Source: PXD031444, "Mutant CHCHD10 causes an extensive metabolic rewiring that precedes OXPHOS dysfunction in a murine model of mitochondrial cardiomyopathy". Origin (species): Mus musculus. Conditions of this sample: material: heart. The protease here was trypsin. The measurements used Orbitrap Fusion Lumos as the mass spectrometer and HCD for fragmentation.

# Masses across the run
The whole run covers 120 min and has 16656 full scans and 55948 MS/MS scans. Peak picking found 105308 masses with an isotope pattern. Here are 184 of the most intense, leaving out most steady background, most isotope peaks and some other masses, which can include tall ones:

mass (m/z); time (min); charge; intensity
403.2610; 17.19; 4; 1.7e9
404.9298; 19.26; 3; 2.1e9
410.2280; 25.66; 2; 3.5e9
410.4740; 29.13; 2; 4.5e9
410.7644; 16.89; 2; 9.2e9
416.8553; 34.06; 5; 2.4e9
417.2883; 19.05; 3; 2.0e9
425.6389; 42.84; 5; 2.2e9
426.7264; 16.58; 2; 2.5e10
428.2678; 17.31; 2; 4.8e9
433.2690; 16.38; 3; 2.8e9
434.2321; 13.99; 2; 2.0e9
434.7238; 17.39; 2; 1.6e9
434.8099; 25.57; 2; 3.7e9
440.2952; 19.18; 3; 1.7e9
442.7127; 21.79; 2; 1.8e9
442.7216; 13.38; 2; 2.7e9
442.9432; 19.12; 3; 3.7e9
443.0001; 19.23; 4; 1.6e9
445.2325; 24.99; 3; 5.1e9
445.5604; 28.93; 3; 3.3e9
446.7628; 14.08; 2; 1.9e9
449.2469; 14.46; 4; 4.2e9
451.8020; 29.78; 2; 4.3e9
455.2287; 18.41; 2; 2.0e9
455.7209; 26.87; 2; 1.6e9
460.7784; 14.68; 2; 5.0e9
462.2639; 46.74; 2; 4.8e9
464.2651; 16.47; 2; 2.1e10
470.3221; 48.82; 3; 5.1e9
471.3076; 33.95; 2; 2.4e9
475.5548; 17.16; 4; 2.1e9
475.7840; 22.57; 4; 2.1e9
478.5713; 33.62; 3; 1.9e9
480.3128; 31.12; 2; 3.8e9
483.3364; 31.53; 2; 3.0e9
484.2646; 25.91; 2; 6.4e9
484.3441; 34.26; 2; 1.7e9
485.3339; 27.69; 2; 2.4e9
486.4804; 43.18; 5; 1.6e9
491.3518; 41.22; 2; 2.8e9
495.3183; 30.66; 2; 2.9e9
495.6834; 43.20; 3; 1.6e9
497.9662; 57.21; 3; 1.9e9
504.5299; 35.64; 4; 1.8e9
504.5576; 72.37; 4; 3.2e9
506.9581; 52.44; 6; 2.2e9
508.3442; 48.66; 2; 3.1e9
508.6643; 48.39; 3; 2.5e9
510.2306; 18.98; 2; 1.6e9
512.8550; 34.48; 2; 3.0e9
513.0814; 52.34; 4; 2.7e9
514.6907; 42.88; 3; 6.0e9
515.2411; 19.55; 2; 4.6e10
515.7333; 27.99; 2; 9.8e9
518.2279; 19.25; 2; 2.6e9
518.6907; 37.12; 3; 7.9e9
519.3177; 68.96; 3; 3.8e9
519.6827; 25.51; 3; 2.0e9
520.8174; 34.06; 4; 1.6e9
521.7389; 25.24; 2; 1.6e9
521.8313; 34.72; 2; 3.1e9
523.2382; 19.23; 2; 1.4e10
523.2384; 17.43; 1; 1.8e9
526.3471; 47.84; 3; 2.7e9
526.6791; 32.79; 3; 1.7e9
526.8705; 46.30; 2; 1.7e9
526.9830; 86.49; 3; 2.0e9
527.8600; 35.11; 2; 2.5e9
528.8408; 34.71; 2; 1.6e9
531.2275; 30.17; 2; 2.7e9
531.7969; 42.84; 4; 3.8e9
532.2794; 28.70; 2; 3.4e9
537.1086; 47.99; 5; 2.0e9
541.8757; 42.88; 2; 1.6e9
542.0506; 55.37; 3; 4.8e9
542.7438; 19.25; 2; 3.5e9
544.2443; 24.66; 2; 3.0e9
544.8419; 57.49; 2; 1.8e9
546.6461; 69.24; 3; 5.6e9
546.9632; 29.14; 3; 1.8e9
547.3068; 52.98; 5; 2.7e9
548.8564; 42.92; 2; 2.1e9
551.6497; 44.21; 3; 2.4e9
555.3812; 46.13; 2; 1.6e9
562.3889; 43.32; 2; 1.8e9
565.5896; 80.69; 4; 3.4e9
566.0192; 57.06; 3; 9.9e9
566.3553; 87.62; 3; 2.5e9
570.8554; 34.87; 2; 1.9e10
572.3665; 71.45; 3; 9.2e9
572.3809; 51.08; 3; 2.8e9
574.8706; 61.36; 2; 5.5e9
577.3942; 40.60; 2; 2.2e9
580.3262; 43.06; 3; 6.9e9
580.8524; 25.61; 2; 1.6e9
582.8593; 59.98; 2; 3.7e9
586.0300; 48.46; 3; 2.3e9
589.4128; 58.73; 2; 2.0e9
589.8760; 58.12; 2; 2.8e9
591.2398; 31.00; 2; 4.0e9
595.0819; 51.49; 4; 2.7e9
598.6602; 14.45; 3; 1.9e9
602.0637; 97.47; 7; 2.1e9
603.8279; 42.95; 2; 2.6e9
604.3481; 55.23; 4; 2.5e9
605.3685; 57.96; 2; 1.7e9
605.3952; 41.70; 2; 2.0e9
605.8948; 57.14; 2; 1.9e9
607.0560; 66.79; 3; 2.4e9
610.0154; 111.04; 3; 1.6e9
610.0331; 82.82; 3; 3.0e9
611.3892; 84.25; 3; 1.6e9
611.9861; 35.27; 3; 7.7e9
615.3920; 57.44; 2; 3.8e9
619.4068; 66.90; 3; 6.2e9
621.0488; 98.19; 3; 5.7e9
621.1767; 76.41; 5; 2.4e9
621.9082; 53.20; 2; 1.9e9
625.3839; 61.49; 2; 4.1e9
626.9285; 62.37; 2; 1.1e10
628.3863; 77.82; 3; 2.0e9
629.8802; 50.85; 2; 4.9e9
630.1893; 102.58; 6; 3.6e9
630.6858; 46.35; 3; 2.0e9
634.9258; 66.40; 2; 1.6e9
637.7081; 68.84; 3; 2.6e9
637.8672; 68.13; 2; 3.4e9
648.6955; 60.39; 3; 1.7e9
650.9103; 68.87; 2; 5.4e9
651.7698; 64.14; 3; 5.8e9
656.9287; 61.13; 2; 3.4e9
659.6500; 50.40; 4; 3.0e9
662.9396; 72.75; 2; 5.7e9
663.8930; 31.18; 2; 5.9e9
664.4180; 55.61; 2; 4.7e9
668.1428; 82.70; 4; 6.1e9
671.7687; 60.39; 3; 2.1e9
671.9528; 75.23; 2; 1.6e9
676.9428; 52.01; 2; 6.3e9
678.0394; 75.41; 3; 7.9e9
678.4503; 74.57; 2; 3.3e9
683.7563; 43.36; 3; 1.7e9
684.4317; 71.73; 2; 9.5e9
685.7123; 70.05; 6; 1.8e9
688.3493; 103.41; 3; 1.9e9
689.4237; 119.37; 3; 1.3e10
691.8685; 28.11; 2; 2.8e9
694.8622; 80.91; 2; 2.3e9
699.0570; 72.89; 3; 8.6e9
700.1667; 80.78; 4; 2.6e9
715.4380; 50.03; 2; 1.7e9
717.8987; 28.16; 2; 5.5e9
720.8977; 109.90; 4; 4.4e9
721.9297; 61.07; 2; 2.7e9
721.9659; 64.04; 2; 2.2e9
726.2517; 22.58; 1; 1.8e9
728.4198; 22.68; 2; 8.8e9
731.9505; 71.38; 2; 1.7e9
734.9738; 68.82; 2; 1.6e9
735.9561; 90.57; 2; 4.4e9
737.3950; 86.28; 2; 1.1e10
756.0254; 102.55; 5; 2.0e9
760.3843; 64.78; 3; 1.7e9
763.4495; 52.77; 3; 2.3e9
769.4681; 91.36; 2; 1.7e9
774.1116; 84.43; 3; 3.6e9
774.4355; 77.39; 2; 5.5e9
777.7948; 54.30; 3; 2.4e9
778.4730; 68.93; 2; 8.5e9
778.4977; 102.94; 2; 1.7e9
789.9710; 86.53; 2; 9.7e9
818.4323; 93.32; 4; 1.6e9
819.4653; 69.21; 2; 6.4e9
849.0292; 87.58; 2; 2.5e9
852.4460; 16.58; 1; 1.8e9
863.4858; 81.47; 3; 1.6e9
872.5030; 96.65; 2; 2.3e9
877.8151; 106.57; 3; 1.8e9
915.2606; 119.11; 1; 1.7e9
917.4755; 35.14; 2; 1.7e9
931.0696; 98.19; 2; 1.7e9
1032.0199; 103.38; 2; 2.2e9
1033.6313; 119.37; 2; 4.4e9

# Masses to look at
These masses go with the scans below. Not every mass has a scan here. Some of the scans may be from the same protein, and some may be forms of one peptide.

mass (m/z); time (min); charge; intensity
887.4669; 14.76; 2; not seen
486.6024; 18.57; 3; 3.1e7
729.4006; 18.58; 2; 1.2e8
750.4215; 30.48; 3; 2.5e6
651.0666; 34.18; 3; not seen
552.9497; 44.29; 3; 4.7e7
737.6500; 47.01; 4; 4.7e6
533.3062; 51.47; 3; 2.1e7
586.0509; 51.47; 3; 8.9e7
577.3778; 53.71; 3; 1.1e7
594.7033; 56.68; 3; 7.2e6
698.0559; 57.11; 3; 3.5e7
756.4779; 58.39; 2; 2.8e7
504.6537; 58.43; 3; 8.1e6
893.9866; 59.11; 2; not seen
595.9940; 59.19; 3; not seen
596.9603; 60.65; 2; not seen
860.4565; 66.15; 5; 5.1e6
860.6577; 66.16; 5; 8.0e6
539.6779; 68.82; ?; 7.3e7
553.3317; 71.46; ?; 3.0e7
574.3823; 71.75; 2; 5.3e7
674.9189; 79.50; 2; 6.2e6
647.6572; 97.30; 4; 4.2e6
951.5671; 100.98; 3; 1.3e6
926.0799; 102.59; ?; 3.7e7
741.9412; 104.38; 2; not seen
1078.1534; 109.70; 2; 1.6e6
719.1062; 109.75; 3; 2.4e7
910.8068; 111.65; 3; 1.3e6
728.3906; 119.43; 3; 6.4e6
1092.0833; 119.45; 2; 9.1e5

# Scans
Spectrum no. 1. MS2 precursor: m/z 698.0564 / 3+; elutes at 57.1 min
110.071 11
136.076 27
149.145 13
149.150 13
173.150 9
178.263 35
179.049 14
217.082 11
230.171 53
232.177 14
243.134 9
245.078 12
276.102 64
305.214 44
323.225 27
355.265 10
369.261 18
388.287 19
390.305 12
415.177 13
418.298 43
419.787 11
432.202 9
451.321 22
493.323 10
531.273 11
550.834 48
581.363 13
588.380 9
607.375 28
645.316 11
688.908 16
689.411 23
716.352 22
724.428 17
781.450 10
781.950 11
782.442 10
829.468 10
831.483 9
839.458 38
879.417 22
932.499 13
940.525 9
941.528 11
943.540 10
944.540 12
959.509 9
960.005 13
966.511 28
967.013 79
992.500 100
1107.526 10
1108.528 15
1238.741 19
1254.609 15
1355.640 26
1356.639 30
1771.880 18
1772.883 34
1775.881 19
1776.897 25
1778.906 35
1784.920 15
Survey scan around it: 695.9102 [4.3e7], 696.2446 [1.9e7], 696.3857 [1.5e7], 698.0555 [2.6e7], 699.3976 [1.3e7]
Best candidate: (+304.21)-K(+304.21)TFDLYANVRPC(+57.02)
Chance of being right: 0.99
Fragment ions: 179.049 = y1; 276.102 = y2; 432.202 = y3; 531.273 = y4; 645.316 = y5; 716.352 = y6; 879.417 = y7; 992.500 = y8; 1107.526 = y9; 1254.609 = y10; 1355.640 = y11; 369.261 = b1(2+); 419.787 = b2(2+); 493.323 = b3(2+); 550.834 = b4(2+); 607.375 = b5(2+); 688.908 = b6(2+); 724.428 = b7(2+); 781.450 = b8(2+); 415.177 = y3-NH3; 136.076 = imm Y; 305.214 = intact tag; 689.411 = b6(2+) 13C; 781.950 = b8(2+) 13C; 1356.639 = y11 13C

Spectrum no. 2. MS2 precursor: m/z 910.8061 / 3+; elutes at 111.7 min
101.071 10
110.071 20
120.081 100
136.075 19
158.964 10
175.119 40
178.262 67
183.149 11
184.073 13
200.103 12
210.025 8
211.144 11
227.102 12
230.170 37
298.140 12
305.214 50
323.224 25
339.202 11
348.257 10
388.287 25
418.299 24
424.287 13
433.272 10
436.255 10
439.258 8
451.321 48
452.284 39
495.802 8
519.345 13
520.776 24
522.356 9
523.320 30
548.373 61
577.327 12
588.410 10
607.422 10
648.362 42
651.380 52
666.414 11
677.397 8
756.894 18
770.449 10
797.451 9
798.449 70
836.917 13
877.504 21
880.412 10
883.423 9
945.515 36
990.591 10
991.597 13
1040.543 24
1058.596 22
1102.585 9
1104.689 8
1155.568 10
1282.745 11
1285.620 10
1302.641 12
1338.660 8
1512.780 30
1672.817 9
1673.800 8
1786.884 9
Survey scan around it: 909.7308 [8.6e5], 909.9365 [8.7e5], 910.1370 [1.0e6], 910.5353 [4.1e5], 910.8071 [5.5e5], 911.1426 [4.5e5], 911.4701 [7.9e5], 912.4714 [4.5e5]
Best candidate: (+304.21)-FAQFFLC(+57.02)PLFDASC(+57.02)K(+304.21)DR
Chance of being right: 0.99
Fragment ions: 175.119 = y1; 1040.543 = y6; 520.776 = y6(2+); 1155.568 = y7; 1302.641 = y8; 1512.780 = y10; 756.894 = y10(2+); 1672.817 = y11; 836.917 = y11(2+); 452.284 = b1; 523.320 = b2; 651.380 = b3; 798.449 = b4; 945.515 = b5; 1058.596 = b6; 1285.620 = y8-NH3; 424.287 = a1; 770.449 = a4; 183.149 = internal-PL-CO; 200.103 = internal-AQ; 211.144 = internal-PL; 101.071 = imm Q; 120.081 = imm F; 305.214 = intact tag

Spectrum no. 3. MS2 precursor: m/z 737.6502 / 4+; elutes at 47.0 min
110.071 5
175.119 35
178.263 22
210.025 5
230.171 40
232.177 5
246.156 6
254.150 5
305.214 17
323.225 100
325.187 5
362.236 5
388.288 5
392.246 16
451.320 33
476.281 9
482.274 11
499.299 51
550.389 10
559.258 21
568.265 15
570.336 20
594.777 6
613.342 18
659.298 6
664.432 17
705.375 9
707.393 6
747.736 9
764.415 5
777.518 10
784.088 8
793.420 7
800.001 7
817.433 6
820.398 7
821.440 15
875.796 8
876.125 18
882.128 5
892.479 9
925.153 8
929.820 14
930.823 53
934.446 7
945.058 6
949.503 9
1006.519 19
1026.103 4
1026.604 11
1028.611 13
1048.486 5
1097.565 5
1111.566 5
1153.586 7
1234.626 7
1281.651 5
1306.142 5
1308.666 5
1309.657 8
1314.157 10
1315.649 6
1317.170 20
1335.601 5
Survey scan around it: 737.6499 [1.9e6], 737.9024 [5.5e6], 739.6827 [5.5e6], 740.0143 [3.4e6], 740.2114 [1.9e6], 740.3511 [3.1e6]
Best candidate: none found

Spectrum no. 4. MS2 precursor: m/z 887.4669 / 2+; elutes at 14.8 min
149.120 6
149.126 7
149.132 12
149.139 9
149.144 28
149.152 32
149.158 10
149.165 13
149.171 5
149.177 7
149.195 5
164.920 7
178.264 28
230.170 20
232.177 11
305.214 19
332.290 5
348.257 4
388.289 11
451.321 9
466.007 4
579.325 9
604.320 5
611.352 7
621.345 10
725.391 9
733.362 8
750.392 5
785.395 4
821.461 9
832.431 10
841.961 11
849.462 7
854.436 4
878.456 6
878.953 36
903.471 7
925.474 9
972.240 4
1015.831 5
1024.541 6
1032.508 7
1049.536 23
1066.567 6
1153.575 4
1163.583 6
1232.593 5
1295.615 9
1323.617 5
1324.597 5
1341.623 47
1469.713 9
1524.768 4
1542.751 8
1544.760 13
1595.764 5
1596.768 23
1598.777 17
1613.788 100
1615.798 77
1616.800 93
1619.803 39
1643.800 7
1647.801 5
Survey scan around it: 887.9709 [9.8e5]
Best candidate: (+304.21)-C(+57.02)REVAENC(+57.02)K(+304.21)
Chance of being right: 0.99
Fragment ions: 451.321 = y1; 611.352 = y2; 725.391 = y3; 854.436 = y4; 925.474 = y5; 1024.541 = y6; 1153.575 = y7; 621.345 = b2; 750.392 = b3; 849.462 = b4; 1049.536 = b6; 1163.583 = b7; 1323.617 = b8; 604.320 = b2-NH3; 733.362 = b3-NH3; 832.431 = b4-NH3; 903.471 = b5-NH3; 1032.508 = b6-NH3; 821.461 = a4; 1295.615 = a8; 878.456 = prec-H2O(2+); 878.953 = prec-NH3(2+); 305.214 = intact tag

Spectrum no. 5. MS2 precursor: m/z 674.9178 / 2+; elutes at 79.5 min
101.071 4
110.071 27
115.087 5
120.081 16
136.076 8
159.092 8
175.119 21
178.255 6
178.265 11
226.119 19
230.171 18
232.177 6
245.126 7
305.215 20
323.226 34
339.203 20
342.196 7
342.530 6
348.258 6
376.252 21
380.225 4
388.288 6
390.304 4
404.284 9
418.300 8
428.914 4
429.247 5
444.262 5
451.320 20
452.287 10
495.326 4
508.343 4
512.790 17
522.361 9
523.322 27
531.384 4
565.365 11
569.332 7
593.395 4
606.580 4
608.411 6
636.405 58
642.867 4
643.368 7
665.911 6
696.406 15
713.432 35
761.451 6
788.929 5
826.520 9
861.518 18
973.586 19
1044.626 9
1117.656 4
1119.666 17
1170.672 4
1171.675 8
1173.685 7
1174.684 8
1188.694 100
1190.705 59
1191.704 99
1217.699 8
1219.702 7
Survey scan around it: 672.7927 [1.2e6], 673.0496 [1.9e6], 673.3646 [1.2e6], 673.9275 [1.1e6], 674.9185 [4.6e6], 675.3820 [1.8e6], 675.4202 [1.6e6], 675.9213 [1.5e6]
Best candidate: (+304.21)-AFIPQLLSR
Chance of being right: 0.99
Fragment ions: 175.119 = y1; 713.432 = y6; 826.520 = y7; 973.586 = y8; 376.252 = b1; 523.322 = b2; 636.405 = b3; 861.518 = b5; 245.126 = y2-NH3; 696.406 = y6-NH3; 348.258 = a1; 495.326 = a2; 608.411 = a3; 665.911 = prec-H2O(2+); 339.203 = internal-IPQ; 452.287 = internal-IPQL; 101.071 = imm Q; 120.081 = imm F; 305.215 = intact tag

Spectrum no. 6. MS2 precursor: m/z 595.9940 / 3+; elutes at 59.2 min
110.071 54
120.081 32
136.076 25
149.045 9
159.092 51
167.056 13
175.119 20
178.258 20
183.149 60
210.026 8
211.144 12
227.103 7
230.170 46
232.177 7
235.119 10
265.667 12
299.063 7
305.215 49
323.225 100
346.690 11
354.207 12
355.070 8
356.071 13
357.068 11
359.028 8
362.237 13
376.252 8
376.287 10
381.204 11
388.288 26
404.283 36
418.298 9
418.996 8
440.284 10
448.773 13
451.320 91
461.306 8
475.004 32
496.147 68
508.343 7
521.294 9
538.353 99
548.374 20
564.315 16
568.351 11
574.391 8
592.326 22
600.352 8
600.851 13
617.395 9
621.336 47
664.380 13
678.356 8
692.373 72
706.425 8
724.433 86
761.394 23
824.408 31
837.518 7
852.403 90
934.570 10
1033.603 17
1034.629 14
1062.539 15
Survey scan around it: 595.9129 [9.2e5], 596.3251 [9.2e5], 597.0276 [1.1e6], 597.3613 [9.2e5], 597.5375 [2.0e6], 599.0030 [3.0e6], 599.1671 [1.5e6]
Best candidate: (+304.21)-VC(+57.02)GAC(+57.02)PIWSK(+304.21)
Chance of being right: 0.99
Fragment ions: 451.320 = y1; 538.353 = y2; 724.433 = y3; 837.518 = y4; 934.570 = y5; 404.283 = b1; 564.315 = b2; 621.336 = b3; 692.373 = b4; 852.403 = b5; 1062.539 = b7; 706.425 = y3-H2O; 354.207 = y3-NH3(2+); 376.287 = a1; 664.380 = a4; 824.408 = a5; 183.149 = internal-PI-CO; 211.144 = internal-PI; 159.092 = imm W; 305.215 = intact tag

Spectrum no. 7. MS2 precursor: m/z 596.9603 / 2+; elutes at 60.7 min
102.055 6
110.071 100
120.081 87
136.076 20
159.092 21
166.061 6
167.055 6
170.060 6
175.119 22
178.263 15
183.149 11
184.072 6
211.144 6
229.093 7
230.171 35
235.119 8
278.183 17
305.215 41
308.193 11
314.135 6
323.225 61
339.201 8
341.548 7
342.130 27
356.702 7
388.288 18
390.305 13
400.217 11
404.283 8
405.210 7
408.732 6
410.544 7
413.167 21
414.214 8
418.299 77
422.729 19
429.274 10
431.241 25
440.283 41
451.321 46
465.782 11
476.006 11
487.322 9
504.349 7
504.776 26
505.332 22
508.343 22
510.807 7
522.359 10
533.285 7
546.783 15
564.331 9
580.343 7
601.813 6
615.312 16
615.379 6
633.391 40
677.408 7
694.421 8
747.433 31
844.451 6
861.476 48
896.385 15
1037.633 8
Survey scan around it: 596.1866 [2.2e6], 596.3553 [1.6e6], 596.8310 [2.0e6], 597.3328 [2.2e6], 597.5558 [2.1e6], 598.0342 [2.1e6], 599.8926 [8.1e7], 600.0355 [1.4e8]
Best candidate: no confident match

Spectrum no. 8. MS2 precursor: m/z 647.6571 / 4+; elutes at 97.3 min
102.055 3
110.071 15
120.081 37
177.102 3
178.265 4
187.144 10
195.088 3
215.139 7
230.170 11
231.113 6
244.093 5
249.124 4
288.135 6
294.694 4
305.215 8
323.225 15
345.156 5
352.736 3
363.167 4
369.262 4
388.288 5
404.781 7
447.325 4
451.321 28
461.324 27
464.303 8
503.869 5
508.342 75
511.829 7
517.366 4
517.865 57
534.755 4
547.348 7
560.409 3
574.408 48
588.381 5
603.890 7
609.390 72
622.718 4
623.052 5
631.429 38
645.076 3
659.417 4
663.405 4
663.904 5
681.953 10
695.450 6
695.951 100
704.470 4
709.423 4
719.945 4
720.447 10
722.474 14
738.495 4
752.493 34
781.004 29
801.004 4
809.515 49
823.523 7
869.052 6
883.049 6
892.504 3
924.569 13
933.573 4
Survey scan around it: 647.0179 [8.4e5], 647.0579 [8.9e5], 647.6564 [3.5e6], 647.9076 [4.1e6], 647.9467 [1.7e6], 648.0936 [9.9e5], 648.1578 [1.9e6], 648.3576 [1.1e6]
Best candidate: (+304.21)-K(+304.21)ALLLNELGGFTLTGK(+304.21)
Chance of being right: 0.99
Fragment ions: 451.321 = y1; 508.342 = y2; 609.390 = y3; 722.474 = y4; 823.523 = y5; 369.262 = b1(2+); 404.781 = b2(2+); 461.324 = b3(2+); 517.865 = b4(2+); 574.408 = b5(2+); 631.429 = b6(2+); 695.951 = b7(2+); 752.493 = b8(2+); 781.004 = b9(2+); 809.515 = b10(2+); 883.049 = b11(2+); 933.573 = b12(2+); 704.470 = y4-H2O; 352.736 = y4-H2O(2+); 801.004 = b10-NH3(2+); 924.569 = b12-H2O(2+); 187.144 = internal-TL-CO; 215.139 = internal-TL; 231.113 = internal-FT-H2O; 244.093 = internal-NE; 249.124 = internal-FT; 363.167 = internal-GGFT; 102.055 = imm E; 120.081 = imm F; 305.215 = intact tag

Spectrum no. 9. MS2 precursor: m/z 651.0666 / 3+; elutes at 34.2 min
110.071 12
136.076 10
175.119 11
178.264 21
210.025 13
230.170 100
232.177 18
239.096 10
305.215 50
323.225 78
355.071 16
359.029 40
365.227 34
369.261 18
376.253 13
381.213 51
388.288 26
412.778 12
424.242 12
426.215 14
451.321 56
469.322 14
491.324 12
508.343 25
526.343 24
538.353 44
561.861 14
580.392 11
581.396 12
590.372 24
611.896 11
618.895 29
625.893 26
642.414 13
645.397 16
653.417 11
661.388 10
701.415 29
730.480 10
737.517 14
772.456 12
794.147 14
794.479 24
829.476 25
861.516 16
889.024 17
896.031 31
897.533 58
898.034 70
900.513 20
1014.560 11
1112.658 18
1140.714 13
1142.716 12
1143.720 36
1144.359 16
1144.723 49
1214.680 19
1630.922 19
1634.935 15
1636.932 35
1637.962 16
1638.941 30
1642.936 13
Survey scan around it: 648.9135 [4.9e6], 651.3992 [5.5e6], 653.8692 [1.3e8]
Best candidate: (+304.21)-K(+304.21)SLNAGAYSK(+304.21)
Chance of being right: 0.99
Fragment ions: 451.321 = y1; 538.353 = y2; 701.415 = y3; 772.456 = y4; 829.476 = y5; 900.513 = y6; 1014.560 = y7; 1214.680 = y9; 737.517 = b1; 369.261 = b1(2+); 412.778 = b2(2+); 469.322 = b3(2+); 526.343 = b4(2+); 561.861 = b5(2+); 590.372 = b6(2+); 625.893 = b7(2+); 645.397 = prec-NH3(3+); 136.076 = imm Y; 305.215 = intact tag

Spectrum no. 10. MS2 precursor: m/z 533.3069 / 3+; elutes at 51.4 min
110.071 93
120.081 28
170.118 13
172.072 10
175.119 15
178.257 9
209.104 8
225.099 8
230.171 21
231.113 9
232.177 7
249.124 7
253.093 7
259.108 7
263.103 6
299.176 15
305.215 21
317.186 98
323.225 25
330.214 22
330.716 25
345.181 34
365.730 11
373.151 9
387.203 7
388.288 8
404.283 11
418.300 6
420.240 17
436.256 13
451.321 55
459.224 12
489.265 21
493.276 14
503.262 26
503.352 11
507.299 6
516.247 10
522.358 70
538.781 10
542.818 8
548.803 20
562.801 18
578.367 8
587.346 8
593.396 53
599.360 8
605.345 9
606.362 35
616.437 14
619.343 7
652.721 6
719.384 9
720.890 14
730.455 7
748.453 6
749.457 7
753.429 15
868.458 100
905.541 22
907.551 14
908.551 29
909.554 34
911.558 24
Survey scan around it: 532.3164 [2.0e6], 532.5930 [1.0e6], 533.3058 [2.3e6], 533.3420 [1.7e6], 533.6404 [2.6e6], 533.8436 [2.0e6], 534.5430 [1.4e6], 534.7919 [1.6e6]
Best candidate: (+304.21)-MGLFDHAAK(+304.21)
Chance of being right: 0.99
Fragment ions: 451.321 = y1; 522.358 = y2; 593.396 = y3; 730.455 = y4; 365.730 = y4(2+); 436.256 = b1; 493.276 = b2; 606.362 = b3; 753.429 = b4; 868.458 = b5; 503.262 = b6(2+); 538.781 = b7(2+); 578.367 = a3; 209.104 = internal-HA; 225.099 = internal-DH-CO; 253.093 = internal-DH; 263.103 = internal-FD; 110.071 = imm H; 120.081 = imm F; 305.215 = intact tag

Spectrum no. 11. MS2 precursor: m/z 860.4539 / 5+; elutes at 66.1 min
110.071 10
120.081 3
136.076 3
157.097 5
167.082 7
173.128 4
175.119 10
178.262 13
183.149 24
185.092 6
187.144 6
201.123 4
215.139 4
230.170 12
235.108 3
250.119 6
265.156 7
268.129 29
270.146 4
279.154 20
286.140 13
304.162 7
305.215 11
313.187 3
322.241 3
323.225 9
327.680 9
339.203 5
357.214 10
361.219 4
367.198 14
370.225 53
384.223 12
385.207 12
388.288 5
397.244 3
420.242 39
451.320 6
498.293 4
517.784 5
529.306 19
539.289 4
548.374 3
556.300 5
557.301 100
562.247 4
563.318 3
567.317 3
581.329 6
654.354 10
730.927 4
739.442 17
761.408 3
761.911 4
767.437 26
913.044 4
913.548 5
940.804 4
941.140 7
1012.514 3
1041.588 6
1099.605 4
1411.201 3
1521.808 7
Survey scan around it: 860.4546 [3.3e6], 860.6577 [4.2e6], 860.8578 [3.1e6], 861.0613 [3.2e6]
Best candidate: (+304.21)-DHPIPSTVITISEEYDDK(+304.21)QPLTSK(+304.21)EEEER
Chance of being right: 0.90
Fragment ions: 175.119 = y1; 304.162 = y2; 562.247 = y4; 1521.808 = y10; 761.408 = y10(2+); 1041.588 = y12(2+); 940.804 = y18(3+); 420.242 = b1; 557.301 = b2; 279.154 = b2(2+); 654.354 = b3; 327.680 = b3(2+); 767.437 = b4; 384.223 = b4(2+); 539.289 = b2-H2O; 270.146 = b2-H2O(2+); 517.784 = b7-H2O(2+); 567.317 = b8-H2O(2+); 730.927 = b11-H2O(2+); 529.306 = a2; 739.442 = a4; 157.097 = internal-PS-CO; 167.082 = internal-PS-H2O; 173.128 = internal-TV-CO; 185.092 = internal-PS; 187.144 = internal-IT-CO; 201.123 = internal-TV; 215.139 = internal-IT; 268.129 = internal-PST-H2O; 286.140 = internal-PST; 339.203 = internal-QPL; 385.207 = internal-PSTV; 498.293 = internal-PSTVI; 110.071 = imm H; 136.076 = imm Y; 305.215 = intact tag; 761.911 = y10(2+) 13C; 941.140 = y18(3+) 13C

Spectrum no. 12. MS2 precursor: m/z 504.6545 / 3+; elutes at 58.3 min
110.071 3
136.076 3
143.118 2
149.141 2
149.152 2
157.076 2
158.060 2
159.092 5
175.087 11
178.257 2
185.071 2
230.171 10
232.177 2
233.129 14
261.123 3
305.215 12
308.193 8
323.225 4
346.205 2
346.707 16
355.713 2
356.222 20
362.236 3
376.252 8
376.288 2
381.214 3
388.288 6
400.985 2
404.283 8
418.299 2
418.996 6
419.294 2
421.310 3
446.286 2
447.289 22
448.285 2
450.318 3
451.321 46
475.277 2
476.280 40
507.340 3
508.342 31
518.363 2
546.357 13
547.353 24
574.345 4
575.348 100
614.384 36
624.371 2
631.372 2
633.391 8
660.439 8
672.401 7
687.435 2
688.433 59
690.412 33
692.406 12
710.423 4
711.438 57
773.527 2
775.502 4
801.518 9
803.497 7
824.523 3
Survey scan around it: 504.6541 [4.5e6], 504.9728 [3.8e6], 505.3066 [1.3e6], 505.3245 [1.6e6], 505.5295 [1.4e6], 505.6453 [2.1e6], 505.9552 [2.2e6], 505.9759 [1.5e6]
Best candidate: (+304.21)-GNVIIPYK(+304.21)
Chance of being right: 0.99
Fragment ions: 451.321 = y1; 614.384 = y2; 711.438 = y3; 356.222 = y3(2+); 824.523 = y4; 362.236 = b1; 476.280 = b2; 575.348 = b3; 688.433 = b4; 801.518 = b5; 448.285 = a2; 547.353 = a3; 660.439 = a4; 773.527 = a5; 233.129 = internal-PY-CO; 261.123 = internal-PY; 136.076 = imm Y; 305.215 = intact tag

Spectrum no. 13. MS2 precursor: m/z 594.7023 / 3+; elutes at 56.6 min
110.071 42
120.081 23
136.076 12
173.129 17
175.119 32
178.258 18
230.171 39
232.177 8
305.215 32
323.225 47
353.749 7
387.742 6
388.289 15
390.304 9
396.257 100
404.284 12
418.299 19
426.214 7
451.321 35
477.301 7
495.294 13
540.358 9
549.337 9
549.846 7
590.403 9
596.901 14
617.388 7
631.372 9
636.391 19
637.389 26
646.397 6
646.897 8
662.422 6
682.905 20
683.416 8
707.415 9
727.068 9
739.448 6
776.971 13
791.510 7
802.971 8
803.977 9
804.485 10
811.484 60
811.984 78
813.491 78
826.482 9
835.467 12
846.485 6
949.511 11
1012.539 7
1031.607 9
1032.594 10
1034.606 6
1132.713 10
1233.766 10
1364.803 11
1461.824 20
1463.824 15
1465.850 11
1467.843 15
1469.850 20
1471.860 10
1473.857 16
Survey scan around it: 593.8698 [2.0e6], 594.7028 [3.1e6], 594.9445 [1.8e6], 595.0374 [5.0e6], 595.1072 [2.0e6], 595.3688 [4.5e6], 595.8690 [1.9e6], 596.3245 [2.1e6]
Best candidate: (+304.21)-LMTGAGNILK(+304.21)R
Chance of being right: 0.99
Fragment ions: 175.119 = y1; 1132.713 = y8; 1233.766 = y9; 617.388 = y9(2+); 1364.803 = y10; 682.905 = y10(2+); 418.299 = b1; 549.337 = b2; 707.415 = b4; 835.467 = b6; 949.511 = b7; 390.304 = a1; 305.215 = intact tag

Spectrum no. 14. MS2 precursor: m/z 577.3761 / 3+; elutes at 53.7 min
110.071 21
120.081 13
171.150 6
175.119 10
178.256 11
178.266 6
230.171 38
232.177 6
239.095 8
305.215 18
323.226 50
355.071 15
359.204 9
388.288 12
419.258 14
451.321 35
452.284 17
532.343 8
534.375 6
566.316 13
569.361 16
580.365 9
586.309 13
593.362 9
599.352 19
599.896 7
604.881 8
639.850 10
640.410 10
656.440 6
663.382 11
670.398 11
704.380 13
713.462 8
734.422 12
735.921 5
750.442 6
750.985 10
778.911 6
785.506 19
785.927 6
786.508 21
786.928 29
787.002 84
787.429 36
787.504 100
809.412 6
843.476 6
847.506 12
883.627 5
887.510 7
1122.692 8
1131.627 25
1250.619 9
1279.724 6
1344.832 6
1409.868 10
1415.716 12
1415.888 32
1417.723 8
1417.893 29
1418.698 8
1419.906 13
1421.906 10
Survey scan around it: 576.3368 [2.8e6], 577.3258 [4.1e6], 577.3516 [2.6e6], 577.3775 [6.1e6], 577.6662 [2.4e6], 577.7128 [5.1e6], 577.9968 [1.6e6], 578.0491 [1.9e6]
Best candidate: (+304.21)-NLMALK(+304.21)K(+304.21)
Chance of being right: 0.90
Fragment ions: 451.321 = y1; 883.627 = y2; 534.375 = y4(2+); 599.896 = y5(2+); 656.440 = y6(2+); 419.258 = b1; 532.343 = b2; 663.382 = b3; 734.422 = b4; 847.506 = b5; 640.410 = b6(2+); 305.215 = intact tag

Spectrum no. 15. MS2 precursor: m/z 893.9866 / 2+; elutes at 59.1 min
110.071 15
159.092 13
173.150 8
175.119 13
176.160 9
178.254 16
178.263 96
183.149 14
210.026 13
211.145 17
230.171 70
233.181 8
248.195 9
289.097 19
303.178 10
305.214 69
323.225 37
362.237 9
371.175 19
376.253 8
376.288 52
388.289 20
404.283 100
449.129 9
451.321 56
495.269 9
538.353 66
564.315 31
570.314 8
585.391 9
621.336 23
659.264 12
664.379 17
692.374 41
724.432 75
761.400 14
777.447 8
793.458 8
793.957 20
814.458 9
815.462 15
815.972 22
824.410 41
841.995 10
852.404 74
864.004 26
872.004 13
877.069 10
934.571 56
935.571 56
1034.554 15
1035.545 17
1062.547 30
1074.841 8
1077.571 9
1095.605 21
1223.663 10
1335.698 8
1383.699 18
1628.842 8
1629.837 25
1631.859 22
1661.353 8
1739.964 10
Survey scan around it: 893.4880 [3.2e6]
Best candidate: (+304.21)-VC(+57.02)GAC(+57.02)PIWSK(+304.21) isolated at M+1
Chance of being right: 0.99
Fragment ions: 451.321 = y1; 538.353 = y2; 724.432 = y3; 934.571 = y5; 404.283 = b1; 564.315 = b2; 621.336 = b3; 692.374 = b4; 852.404 = b5; 1062.547 = b7; 1077.571 = y6-NH3; 376.288 = a1; 664.379 = a4; 824.410 = a5; 1034.554 = a7; 289.097 = internal-C(+57.02)GA; 371.175 = internal-C(+57.02)PI; 449.129 = internal-C(+57.02)GAC(+57.02); 159.092 = imm W; 305.214 = intact tag; 935.571 = y5 13C

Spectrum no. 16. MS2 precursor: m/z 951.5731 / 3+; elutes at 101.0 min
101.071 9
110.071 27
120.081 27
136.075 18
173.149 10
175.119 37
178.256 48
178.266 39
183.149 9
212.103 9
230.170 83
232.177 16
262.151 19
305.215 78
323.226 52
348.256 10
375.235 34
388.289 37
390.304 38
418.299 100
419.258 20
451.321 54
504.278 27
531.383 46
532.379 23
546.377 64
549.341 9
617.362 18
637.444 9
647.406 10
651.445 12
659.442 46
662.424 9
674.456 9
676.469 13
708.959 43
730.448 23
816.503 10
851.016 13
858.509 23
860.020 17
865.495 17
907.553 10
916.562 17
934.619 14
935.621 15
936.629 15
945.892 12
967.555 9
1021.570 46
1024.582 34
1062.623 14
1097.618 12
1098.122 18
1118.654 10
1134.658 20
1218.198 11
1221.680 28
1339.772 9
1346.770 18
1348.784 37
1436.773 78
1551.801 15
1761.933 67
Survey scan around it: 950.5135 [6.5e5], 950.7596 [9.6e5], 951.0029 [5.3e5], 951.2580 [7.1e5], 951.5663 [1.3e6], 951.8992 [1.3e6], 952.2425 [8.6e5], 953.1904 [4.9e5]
Best candidate: (+304.21)-LLQK(+304.21)PLDSQSIYQLIEISR
Chance of being right: 0.90
Fragment ions: 175.119 = y1; 262.151 = y2; 375.235 = y3; 504.278 = y4; 617.362 = y5; 730.448 = y6; 858.509 = y7; 1021.570 = y8; 1134.658 = y9; 1221.680 = y10; 1436.773 = y12; 1551.801 = y13; 1761.933 = y15; 1097.618 = y16(2+); 1218.198 = y18(2+); 418.299 = b1; 531.383 = b2; 659.442 = b3; 546.377 = b4(2+); 651.445 = b6(2+); 708.959 = b7(2+); 816.503 = b9(2+); 860.020 = b10(2+); 916.562 = b11(2+); 1118.654 = b14(2+); 851.016 = b10-H2O(2+); 907.553 = b11-H2O(2+); 390.304 = a1; 945.892 = prec-NH3(3+); 674.456 = internal-LQK(+304.21); 101.071 = imm Q; 136.075 = imm Y; 305.215 = intact tag; 1098.122 = y16(2+) 13C

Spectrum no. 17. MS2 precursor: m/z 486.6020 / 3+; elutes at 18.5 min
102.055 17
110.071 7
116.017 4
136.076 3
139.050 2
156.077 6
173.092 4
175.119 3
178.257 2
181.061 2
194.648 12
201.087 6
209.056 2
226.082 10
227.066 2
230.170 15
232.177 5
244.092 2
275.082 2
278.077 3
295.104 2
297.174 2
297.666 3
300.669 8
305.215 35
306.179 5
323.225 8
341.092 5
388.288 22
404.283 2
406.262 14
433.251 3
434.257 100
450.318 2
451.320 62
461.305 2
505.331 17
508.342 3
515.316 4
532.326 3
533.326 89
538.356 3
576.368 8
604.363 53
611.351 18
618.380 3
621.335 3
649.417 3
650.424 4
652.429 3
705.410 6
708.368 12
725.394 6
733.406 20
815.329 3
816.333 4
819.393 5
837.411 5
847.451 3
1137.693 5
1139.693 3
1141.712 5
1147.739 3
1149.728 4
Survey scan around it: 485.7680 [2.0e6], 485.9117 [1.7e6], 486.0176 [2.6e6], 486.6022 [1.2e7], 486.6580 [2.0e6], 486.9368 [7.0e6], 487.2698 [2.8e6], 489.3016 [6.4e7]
Relative to scan 4, this peptide measures about 316.14 Da lighter. Recurring here: that scan's y1, y2 and y3. Shifted by that mass: that scan's b3 to 434.257 (b1 here), b4 to 533.326 (b2 here), b6 to 733.406 (b4 here), b7 to 847.451 (b5 here).
Best candidate: (+304.21)-EVAENC(+57.02)K(+304.21)
Chance of being right: 0.99
Fragment ions: 451.320 = y1; 611.351 = y2; 306.179 = y2(2+); 725.394 = y3; 434.257 = b1; 533.326 = b2; 604.363 = b3; 733.406 = b4; 847.451 = b5; 297.666 = y2-NH3(2+); 708.368 = y3-NH3; 837.411 = y4-NH3; 515.316 = b2-H2O; 406.262 = a1; 505.331 = a2; 576.368 = a3; 705.410 = a4; 173.092 = internal-AE-CO; 201.087 = internal-AE; 226.082 = internal-EN-H2O; 244.092 = internal-EN; 275.082 = internal-NC(+57.02); 102.055 = imm E; 305.215 = intact tag

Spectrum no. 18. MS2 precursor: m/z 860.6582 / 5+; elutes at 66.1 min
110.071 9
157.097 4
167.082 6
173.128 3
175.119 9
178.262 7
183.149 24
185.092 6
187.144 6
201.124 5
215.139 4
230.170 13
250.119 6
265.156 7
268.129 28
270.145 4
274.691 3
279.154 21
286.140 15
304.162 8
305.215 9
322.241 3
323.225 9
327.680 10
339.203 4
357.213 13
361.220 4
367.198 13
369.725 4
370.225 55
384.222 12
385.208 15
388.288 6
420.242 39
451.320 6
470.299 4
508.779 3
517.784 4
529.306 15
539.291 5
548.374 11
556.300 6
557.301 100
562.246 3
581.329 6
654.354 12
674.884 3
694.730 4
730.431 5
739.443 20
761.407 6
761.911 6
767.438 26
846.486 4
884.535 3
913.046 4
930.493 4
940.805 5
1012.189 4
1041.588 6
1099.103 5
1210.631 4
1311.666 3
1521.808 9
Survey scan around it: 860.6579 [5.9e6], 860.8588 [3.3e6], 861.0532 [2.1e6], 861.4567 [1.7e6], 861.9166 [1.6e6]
Best candidate: (+304.21)-DHPIPSTVITISEEYDDK(+304.21)QPLTSK(+304.21)EEEER isolated at M+1
Chance of being right: 0.99
Fragment ions: 175.119 = y1; 304.162 = y2; 562.246 = y4; 1210.631 = y7; 1311.666 = y8; 1521.808 = y10; 761.407 = y10(2+); 1041.588 = y12(2+); 694.730 = y12(3+); 1099.103 = y13(2+); 940.805 = y18(3+); 1012.189 = y20(3+); 420.242 = b1; 557.301 = b2; 279.154 = b2(2+); 654.354 = b3; 327.680 = b3(2+); 767.438 = b4; 384.222 = b4(2+); 539.291 = b2-H2O; 270.145 = b2-H2O(2+); 846.486 = b5-H2O; 517.784 = b7-H2O(2+); 529.306 = a2; 739.443 = a4; 157.097 = internal-PS-CO; 167.082 = internal-PS-H2O; 173.128 = internal-TV-CO; 185.092 = internal-PS; 187.144 = internal-IT-CO; 201.124 = internal-TV; 215.139 = internal-IT; 268.129 = internal-PST-H2O; 286.140 = internal-PST; 339.203 = internal-QPL; 385.208 = internal-PSTV; 110.071 = imm H; 305.215 = intact tag; 761.911 = y10(2+) 13C

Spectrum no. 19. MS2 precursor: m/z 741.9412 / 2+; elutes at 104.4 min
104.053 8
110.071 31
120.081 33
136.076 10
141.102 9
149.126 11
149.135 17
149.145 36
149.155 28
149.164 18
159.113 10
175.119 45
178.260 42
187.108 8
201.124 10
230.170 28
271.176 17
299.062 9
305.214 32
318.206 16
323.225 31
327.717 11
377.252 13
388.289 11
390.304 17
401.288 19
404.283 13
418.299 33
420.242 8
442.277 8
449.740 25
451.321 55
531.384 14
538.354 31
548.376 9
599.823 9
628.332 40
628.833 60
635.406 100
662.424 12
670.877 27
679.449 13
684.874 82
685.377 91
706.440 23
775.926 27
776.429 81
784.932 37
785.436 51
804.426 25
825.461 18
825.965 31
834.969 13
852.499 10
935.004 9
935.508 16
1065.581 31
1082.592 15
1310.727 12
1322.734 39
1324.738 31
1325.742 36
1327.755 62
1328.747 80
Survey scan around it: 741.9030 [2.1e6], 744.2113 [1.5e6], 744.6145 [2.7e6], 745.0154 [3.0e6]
Best candidate: (+304.21)-LSRC(+57.02)NPK(+304.21)
Chance of being right: 0.45
Fragment ions: 451.321 = y1; 548.376 = y2; 662.424 = y3; 1065.581 = y6; 418.299 = b1; 935.508 = b5; 390.304 = a1; 305.214 = intact tag

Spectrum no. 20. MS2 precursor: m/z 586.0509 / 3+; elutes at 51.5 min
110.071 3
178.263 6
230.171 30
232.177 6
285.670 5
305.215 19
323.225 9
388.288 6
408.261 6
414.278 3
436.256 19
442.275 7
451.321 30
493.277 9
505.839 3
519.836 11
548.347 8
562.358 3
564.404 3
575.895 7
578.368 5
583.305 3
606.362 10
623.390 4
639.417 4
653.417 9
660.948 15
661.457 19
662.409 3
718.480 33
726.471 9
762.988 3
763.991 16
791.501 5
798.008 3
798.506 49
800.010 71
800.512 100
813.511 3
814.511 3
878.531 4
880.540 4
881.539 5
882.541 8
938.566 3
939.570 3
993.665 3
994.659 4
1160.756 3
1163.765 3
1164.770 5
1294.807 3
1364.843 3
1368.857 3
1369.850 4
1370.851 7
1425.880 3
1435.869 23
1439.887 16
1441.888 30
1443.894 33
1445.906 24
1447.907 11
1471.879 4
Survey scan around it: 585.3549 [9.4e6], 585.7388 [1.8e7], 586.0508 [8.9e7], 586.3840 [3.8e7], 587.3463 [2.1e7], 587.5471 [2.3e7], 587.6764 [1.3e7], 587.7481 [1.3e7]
Best candidate: (+304.21)-MGLK(+304.21)GPLK(+304.21)
Chance of being right: 0.99
Fragment ions: 451.321 = y1; 564.404 = y2; 661.457 = y3; 718.480 = y4; 575.895 = y5(2+); 660.948 = y7(2+); 436.256 = b1; 493.277 = b2; 606.362 = b3; 519.836 = b4(2+); 548.347 = b5(2+); 653.417 = b7(2+); 408.261 = a1; 578.368 = a3; 305.215 = intact tag

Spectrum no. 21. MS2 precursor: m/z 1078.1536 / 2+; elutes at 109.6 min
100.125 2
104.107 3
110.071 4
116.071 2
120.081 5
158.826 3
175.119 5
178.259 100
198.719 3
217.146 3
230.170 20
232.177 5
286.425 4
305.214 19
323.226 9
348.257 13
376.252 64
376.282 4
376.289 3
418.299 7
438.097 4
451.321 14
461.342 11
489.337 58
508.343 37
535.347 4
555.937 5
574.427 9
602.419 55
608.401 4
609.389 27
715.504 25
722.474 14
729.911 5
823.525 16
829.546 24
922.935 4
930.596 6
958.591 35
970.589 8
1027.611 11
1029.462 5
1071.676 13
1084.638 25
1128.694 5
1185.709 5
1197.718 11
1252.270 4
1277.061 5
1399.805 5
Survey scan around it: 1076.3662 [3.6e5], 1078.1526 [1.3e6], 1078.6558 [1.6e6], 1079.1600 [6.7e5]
Relative to scan 8, this peptide measures about 432.31 Da lighter. Shared peaks include scan 8's y1, y2, y3, y4 and y5.
Best candidate: (+304.21)-ALLLNELGGFTLTGK(+304.21)
Chance of being right: 0.99
Fragment ions: 451.321 = y1; 508.343 = y2; 609.389 = y3; 722.474 = y4; 823.525 = y5; 970.589 = y6; 1027.611 = y7; 1084.638 = y8; 1197.718 = y9; 376.252 = b1; 489.337 = b2; 602.419 = b3; 715.504 = b4; 829.546 = b5; 958.591 = b6; 1071.676 = b7; 1128.694 = b8; 1185.709 = b9; 348.257 = a1; 461.342 = a2; 574.427 = a3; 930.596 = a6; 120.081 = imm F; 305.214 = intact tag

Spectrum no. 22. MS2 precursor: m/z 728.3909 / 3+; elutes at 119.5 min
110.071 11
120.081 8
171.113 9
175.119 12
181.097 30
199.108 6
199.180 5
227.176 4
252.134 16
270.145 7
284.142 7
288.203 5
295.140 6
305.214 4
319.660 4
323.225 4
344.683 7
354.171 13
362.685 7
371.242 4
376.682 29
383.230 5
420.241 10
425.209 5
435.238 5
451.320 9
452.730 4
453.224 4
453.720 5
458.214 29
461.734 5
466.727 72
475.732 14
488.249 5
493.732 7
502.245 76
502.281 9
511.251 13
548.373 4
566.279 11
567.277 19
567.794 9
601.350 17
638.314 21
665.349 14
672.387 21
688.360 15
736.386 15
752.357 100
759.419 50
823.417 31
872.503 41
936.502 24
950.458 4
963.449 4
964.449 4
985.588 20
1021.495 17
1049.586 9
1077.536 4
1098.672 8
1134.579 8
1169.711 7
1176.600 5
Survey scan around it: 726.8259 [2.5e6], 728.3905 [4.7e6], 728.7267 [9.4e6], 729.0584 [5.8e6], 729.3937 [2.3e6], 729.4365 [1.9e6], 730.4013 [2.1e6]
Best candidate: (+304.21)-DM(+15.99)ANPTALLLSAVMM(+15.99)LR
Chance of being right: 0.95
Fragment ions: 175.119 = y1; 288.203 = y2; 435.238 = y3; 566.279 = y4; 665.349 = y5; 736.386 = y6; 823.417 = y7; 936.502 = y8; 1049.586 = y9; 420.241 = b1; 567.277 = b2; 638.314 = b3; 752.357 = b4; 950.458 = b6; 1021.495 = b7; 1134.579 = b8; 371.242 = y3-CH4SO; 502.281 = y4-CH4SO; 601.350 = y5-CH4SO; 672.387 = y6-CH4SO; 759.419 = y7-CH4SO; 872.503 = y8-CH4SO; 985.588 = y9-CH4SO; 1098.672 = y10-CH4SO; 1169.711 = y11-CH4SO; 688.360 = b4-CH4SO; 252.134 = internal-PTA-H2O; 270.145 = internal-PTA; 383.230 = internal-PTAL; 305.214 = intact tag

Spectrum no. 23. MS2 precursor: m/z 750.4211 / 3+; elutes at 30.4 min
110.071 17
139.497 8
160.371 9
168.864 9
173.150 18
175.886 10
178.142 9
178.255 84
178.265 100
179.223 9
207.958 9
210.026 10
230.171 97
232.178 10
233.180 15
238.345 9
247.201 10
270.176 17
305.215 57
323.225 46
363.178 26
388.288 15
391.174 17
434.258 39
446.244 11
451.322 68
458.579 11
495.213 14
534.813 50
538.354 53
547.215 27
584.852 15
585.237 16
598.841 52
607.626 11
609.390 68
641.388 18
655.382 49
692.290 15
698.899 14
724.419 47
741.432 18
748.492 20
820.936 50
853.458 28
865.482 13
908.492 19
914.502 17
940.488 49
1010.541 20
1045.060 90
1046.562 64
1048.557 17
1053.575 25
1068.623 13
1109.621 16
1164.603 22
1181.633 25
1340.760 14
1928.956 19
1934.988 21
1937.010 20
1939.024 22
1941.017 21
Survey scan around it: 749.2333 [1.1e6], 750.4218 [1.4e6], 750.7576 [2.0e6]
Best candidate: (+304.21)-ESK(+304.21)DQLSEDASK(+304.21)
Chance of being right: 0.99
Fragment ions: 451.322 = y1; 538.354 = y2; 609.390 = y3; 724.419 = y4; 853.458 = y5; 940.488 = y6; 1053.575 = y7; 1181.633 = y8; 908.492 = y11(2+); 434.258 = b1; 1068.623 = b4; 534.813 = b4(2+); 598.841 = b5(2+); 655.382 = b6(2+); 698.899 = b7(2+); 820.936 = b9(2+); 1164.603 = y8-NH3; 305.215 = intact tag

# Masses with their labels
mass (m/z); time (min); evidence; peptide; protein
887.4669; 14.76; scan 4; (+304.21)-C(+57.02)REVAENC(+57.02)K(+304.21); Idh3a
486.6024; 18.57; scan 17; (+304.21)-EVAENC(+57.02)K(+304.21); Idh3a
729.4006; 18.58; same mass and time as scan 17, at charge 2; (+304.21)-EVAENC(+57.02)K(+304.21); Idh3a
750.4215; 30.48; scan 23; (+304.21)-ESK(+304.21)DQLSEDASK(+304.21); Scg2
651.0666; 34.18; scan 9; (+304.21)-K(+304.21)SLNAGAYSK(+304.21); Ppt1
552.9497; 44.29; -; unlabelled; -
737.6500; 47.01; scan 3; unlabelled; -
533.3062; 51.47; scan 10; (+304.21)-MGLFDHAAK(+304.21); Idh3a
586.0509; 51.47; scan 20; (+304.21)-MGLK(+304.21)GPLK(+304.21); Idh3a
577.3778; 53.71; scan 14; (+304.21)-NLMALK(+304.21)K(+304.21); Ppt1
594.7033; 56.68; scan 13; (+304.21)-LMTGAGNILK(+304.21)R; Slc8a1
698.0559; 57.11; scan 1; (+304.21)-K(+304.21)TFDLYANVRPC(+57.02); Idh3a
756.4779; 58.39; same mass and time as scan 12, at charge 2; (+304.21)-GNVIIPYK(+304.21); Slc8a1
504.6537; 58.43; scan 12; (+304.21)-GNVIIPYK(+304.21); Slc8a1
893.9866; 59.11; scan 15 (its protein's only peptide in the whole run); (+304.21)-VC(+57.02)GAC(+57.02)PIWSK(+304.21) isolated at M+1; C7 (rests on one peptide)
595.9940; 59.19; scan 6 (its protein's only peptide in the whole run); (+304.21)-VC(+57.02)GAC(+57.02)PIWSK(+304.21); C7 (rests on one peptide)
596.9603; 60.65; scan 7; unlabelled; -
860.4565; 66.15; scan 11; (+304.21)-DHPIPSTVITISEEYDDK(+304.21)QPLTSK(+304.21)EEEER; Slc8a1
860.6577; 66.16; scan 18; (+304.21)-DHPIPSTVITISEEYDDK(+304.21)QPLTSK(+304.21)EEEER isolated at M+1; Slc8a1
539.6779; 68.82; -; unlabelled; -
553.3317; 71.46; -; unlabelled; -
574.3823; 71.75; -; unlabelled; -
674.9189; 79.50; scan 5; (+304.21)-AFIPQLLSR; Ide
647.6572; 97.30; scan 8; (+304.21)-K(+304.21)ALLLNELGGFTLTGK(+304.21); Slc8a1
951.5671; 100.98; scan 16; (+304.21)-LLQK(+304.21)PLDSQSIYQLIEISR; Scg2
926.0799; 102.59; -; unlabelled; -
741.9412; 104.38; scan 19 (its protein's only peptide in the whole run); (+304.21)-LSRC(+57.02)NPK(+304.21) (only a guess); Ankrd31, if the peptide is right (rests on one peptide)
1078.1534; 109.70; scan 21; (+304.21)-ALLLNELGGFTLTGK(+304.21); Slc8a1
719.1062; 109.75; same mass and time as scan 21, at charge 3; (+304.21)-ALLLNELGGFTLTGK(+304.21); Slc8a1
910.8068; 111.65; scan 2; (+304.21)-FAQFFLC(+57.02)PLFDASC(+57.02)K(+304.21)DR; Ide
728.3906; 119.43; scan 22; (+304.21)-DM(+15.99)ANPTALLLSAVMM(+15.99)LR; Idh3a
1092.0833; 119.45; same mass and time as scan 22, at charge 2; (+304.21)-DM(+15.99)ANPTALLLSAVMM(+15.99)LR; Idh3a

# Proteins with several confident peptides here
- Scans 1, 4, 10, 17, 20 and 22: 6 peptides of Isocitrate dehydrogenase [NAD] subunit alpha, mitochondrial (Idh3a, Q9D6R2). These scans cover residues 93-100, 116-127, 215-223, 300-316 and 318-326 of its 366 residues.
- Scans 2 and 5: 2 peptides of Insulin-degrading enzyme (Ide, Q8CGB9). These scans cover residues 165-181 and 714-722 of its 1019 residues.
- Scans 8, 11, 12, 13, 18 and 21: 5 peptides of Sodium/calcium exchanger 1 (Slc8a1, P70414). These scans cover residues 368-378, 565-572, 635-650 and 665-693 of its 970 residues.
- Scans 9 and 14: 2 peptides of Palmitoyl-protein thioesterase 1 (Ppt1, O88531). These scans cover residues 165-174 and 218-224 of its 306 residues.
- Scans 16 and 23: 2 peptides of Secretogranin-2 (Scg2, Q03517). These scans cover residues 300-311 and 340-358 of its 617 residues.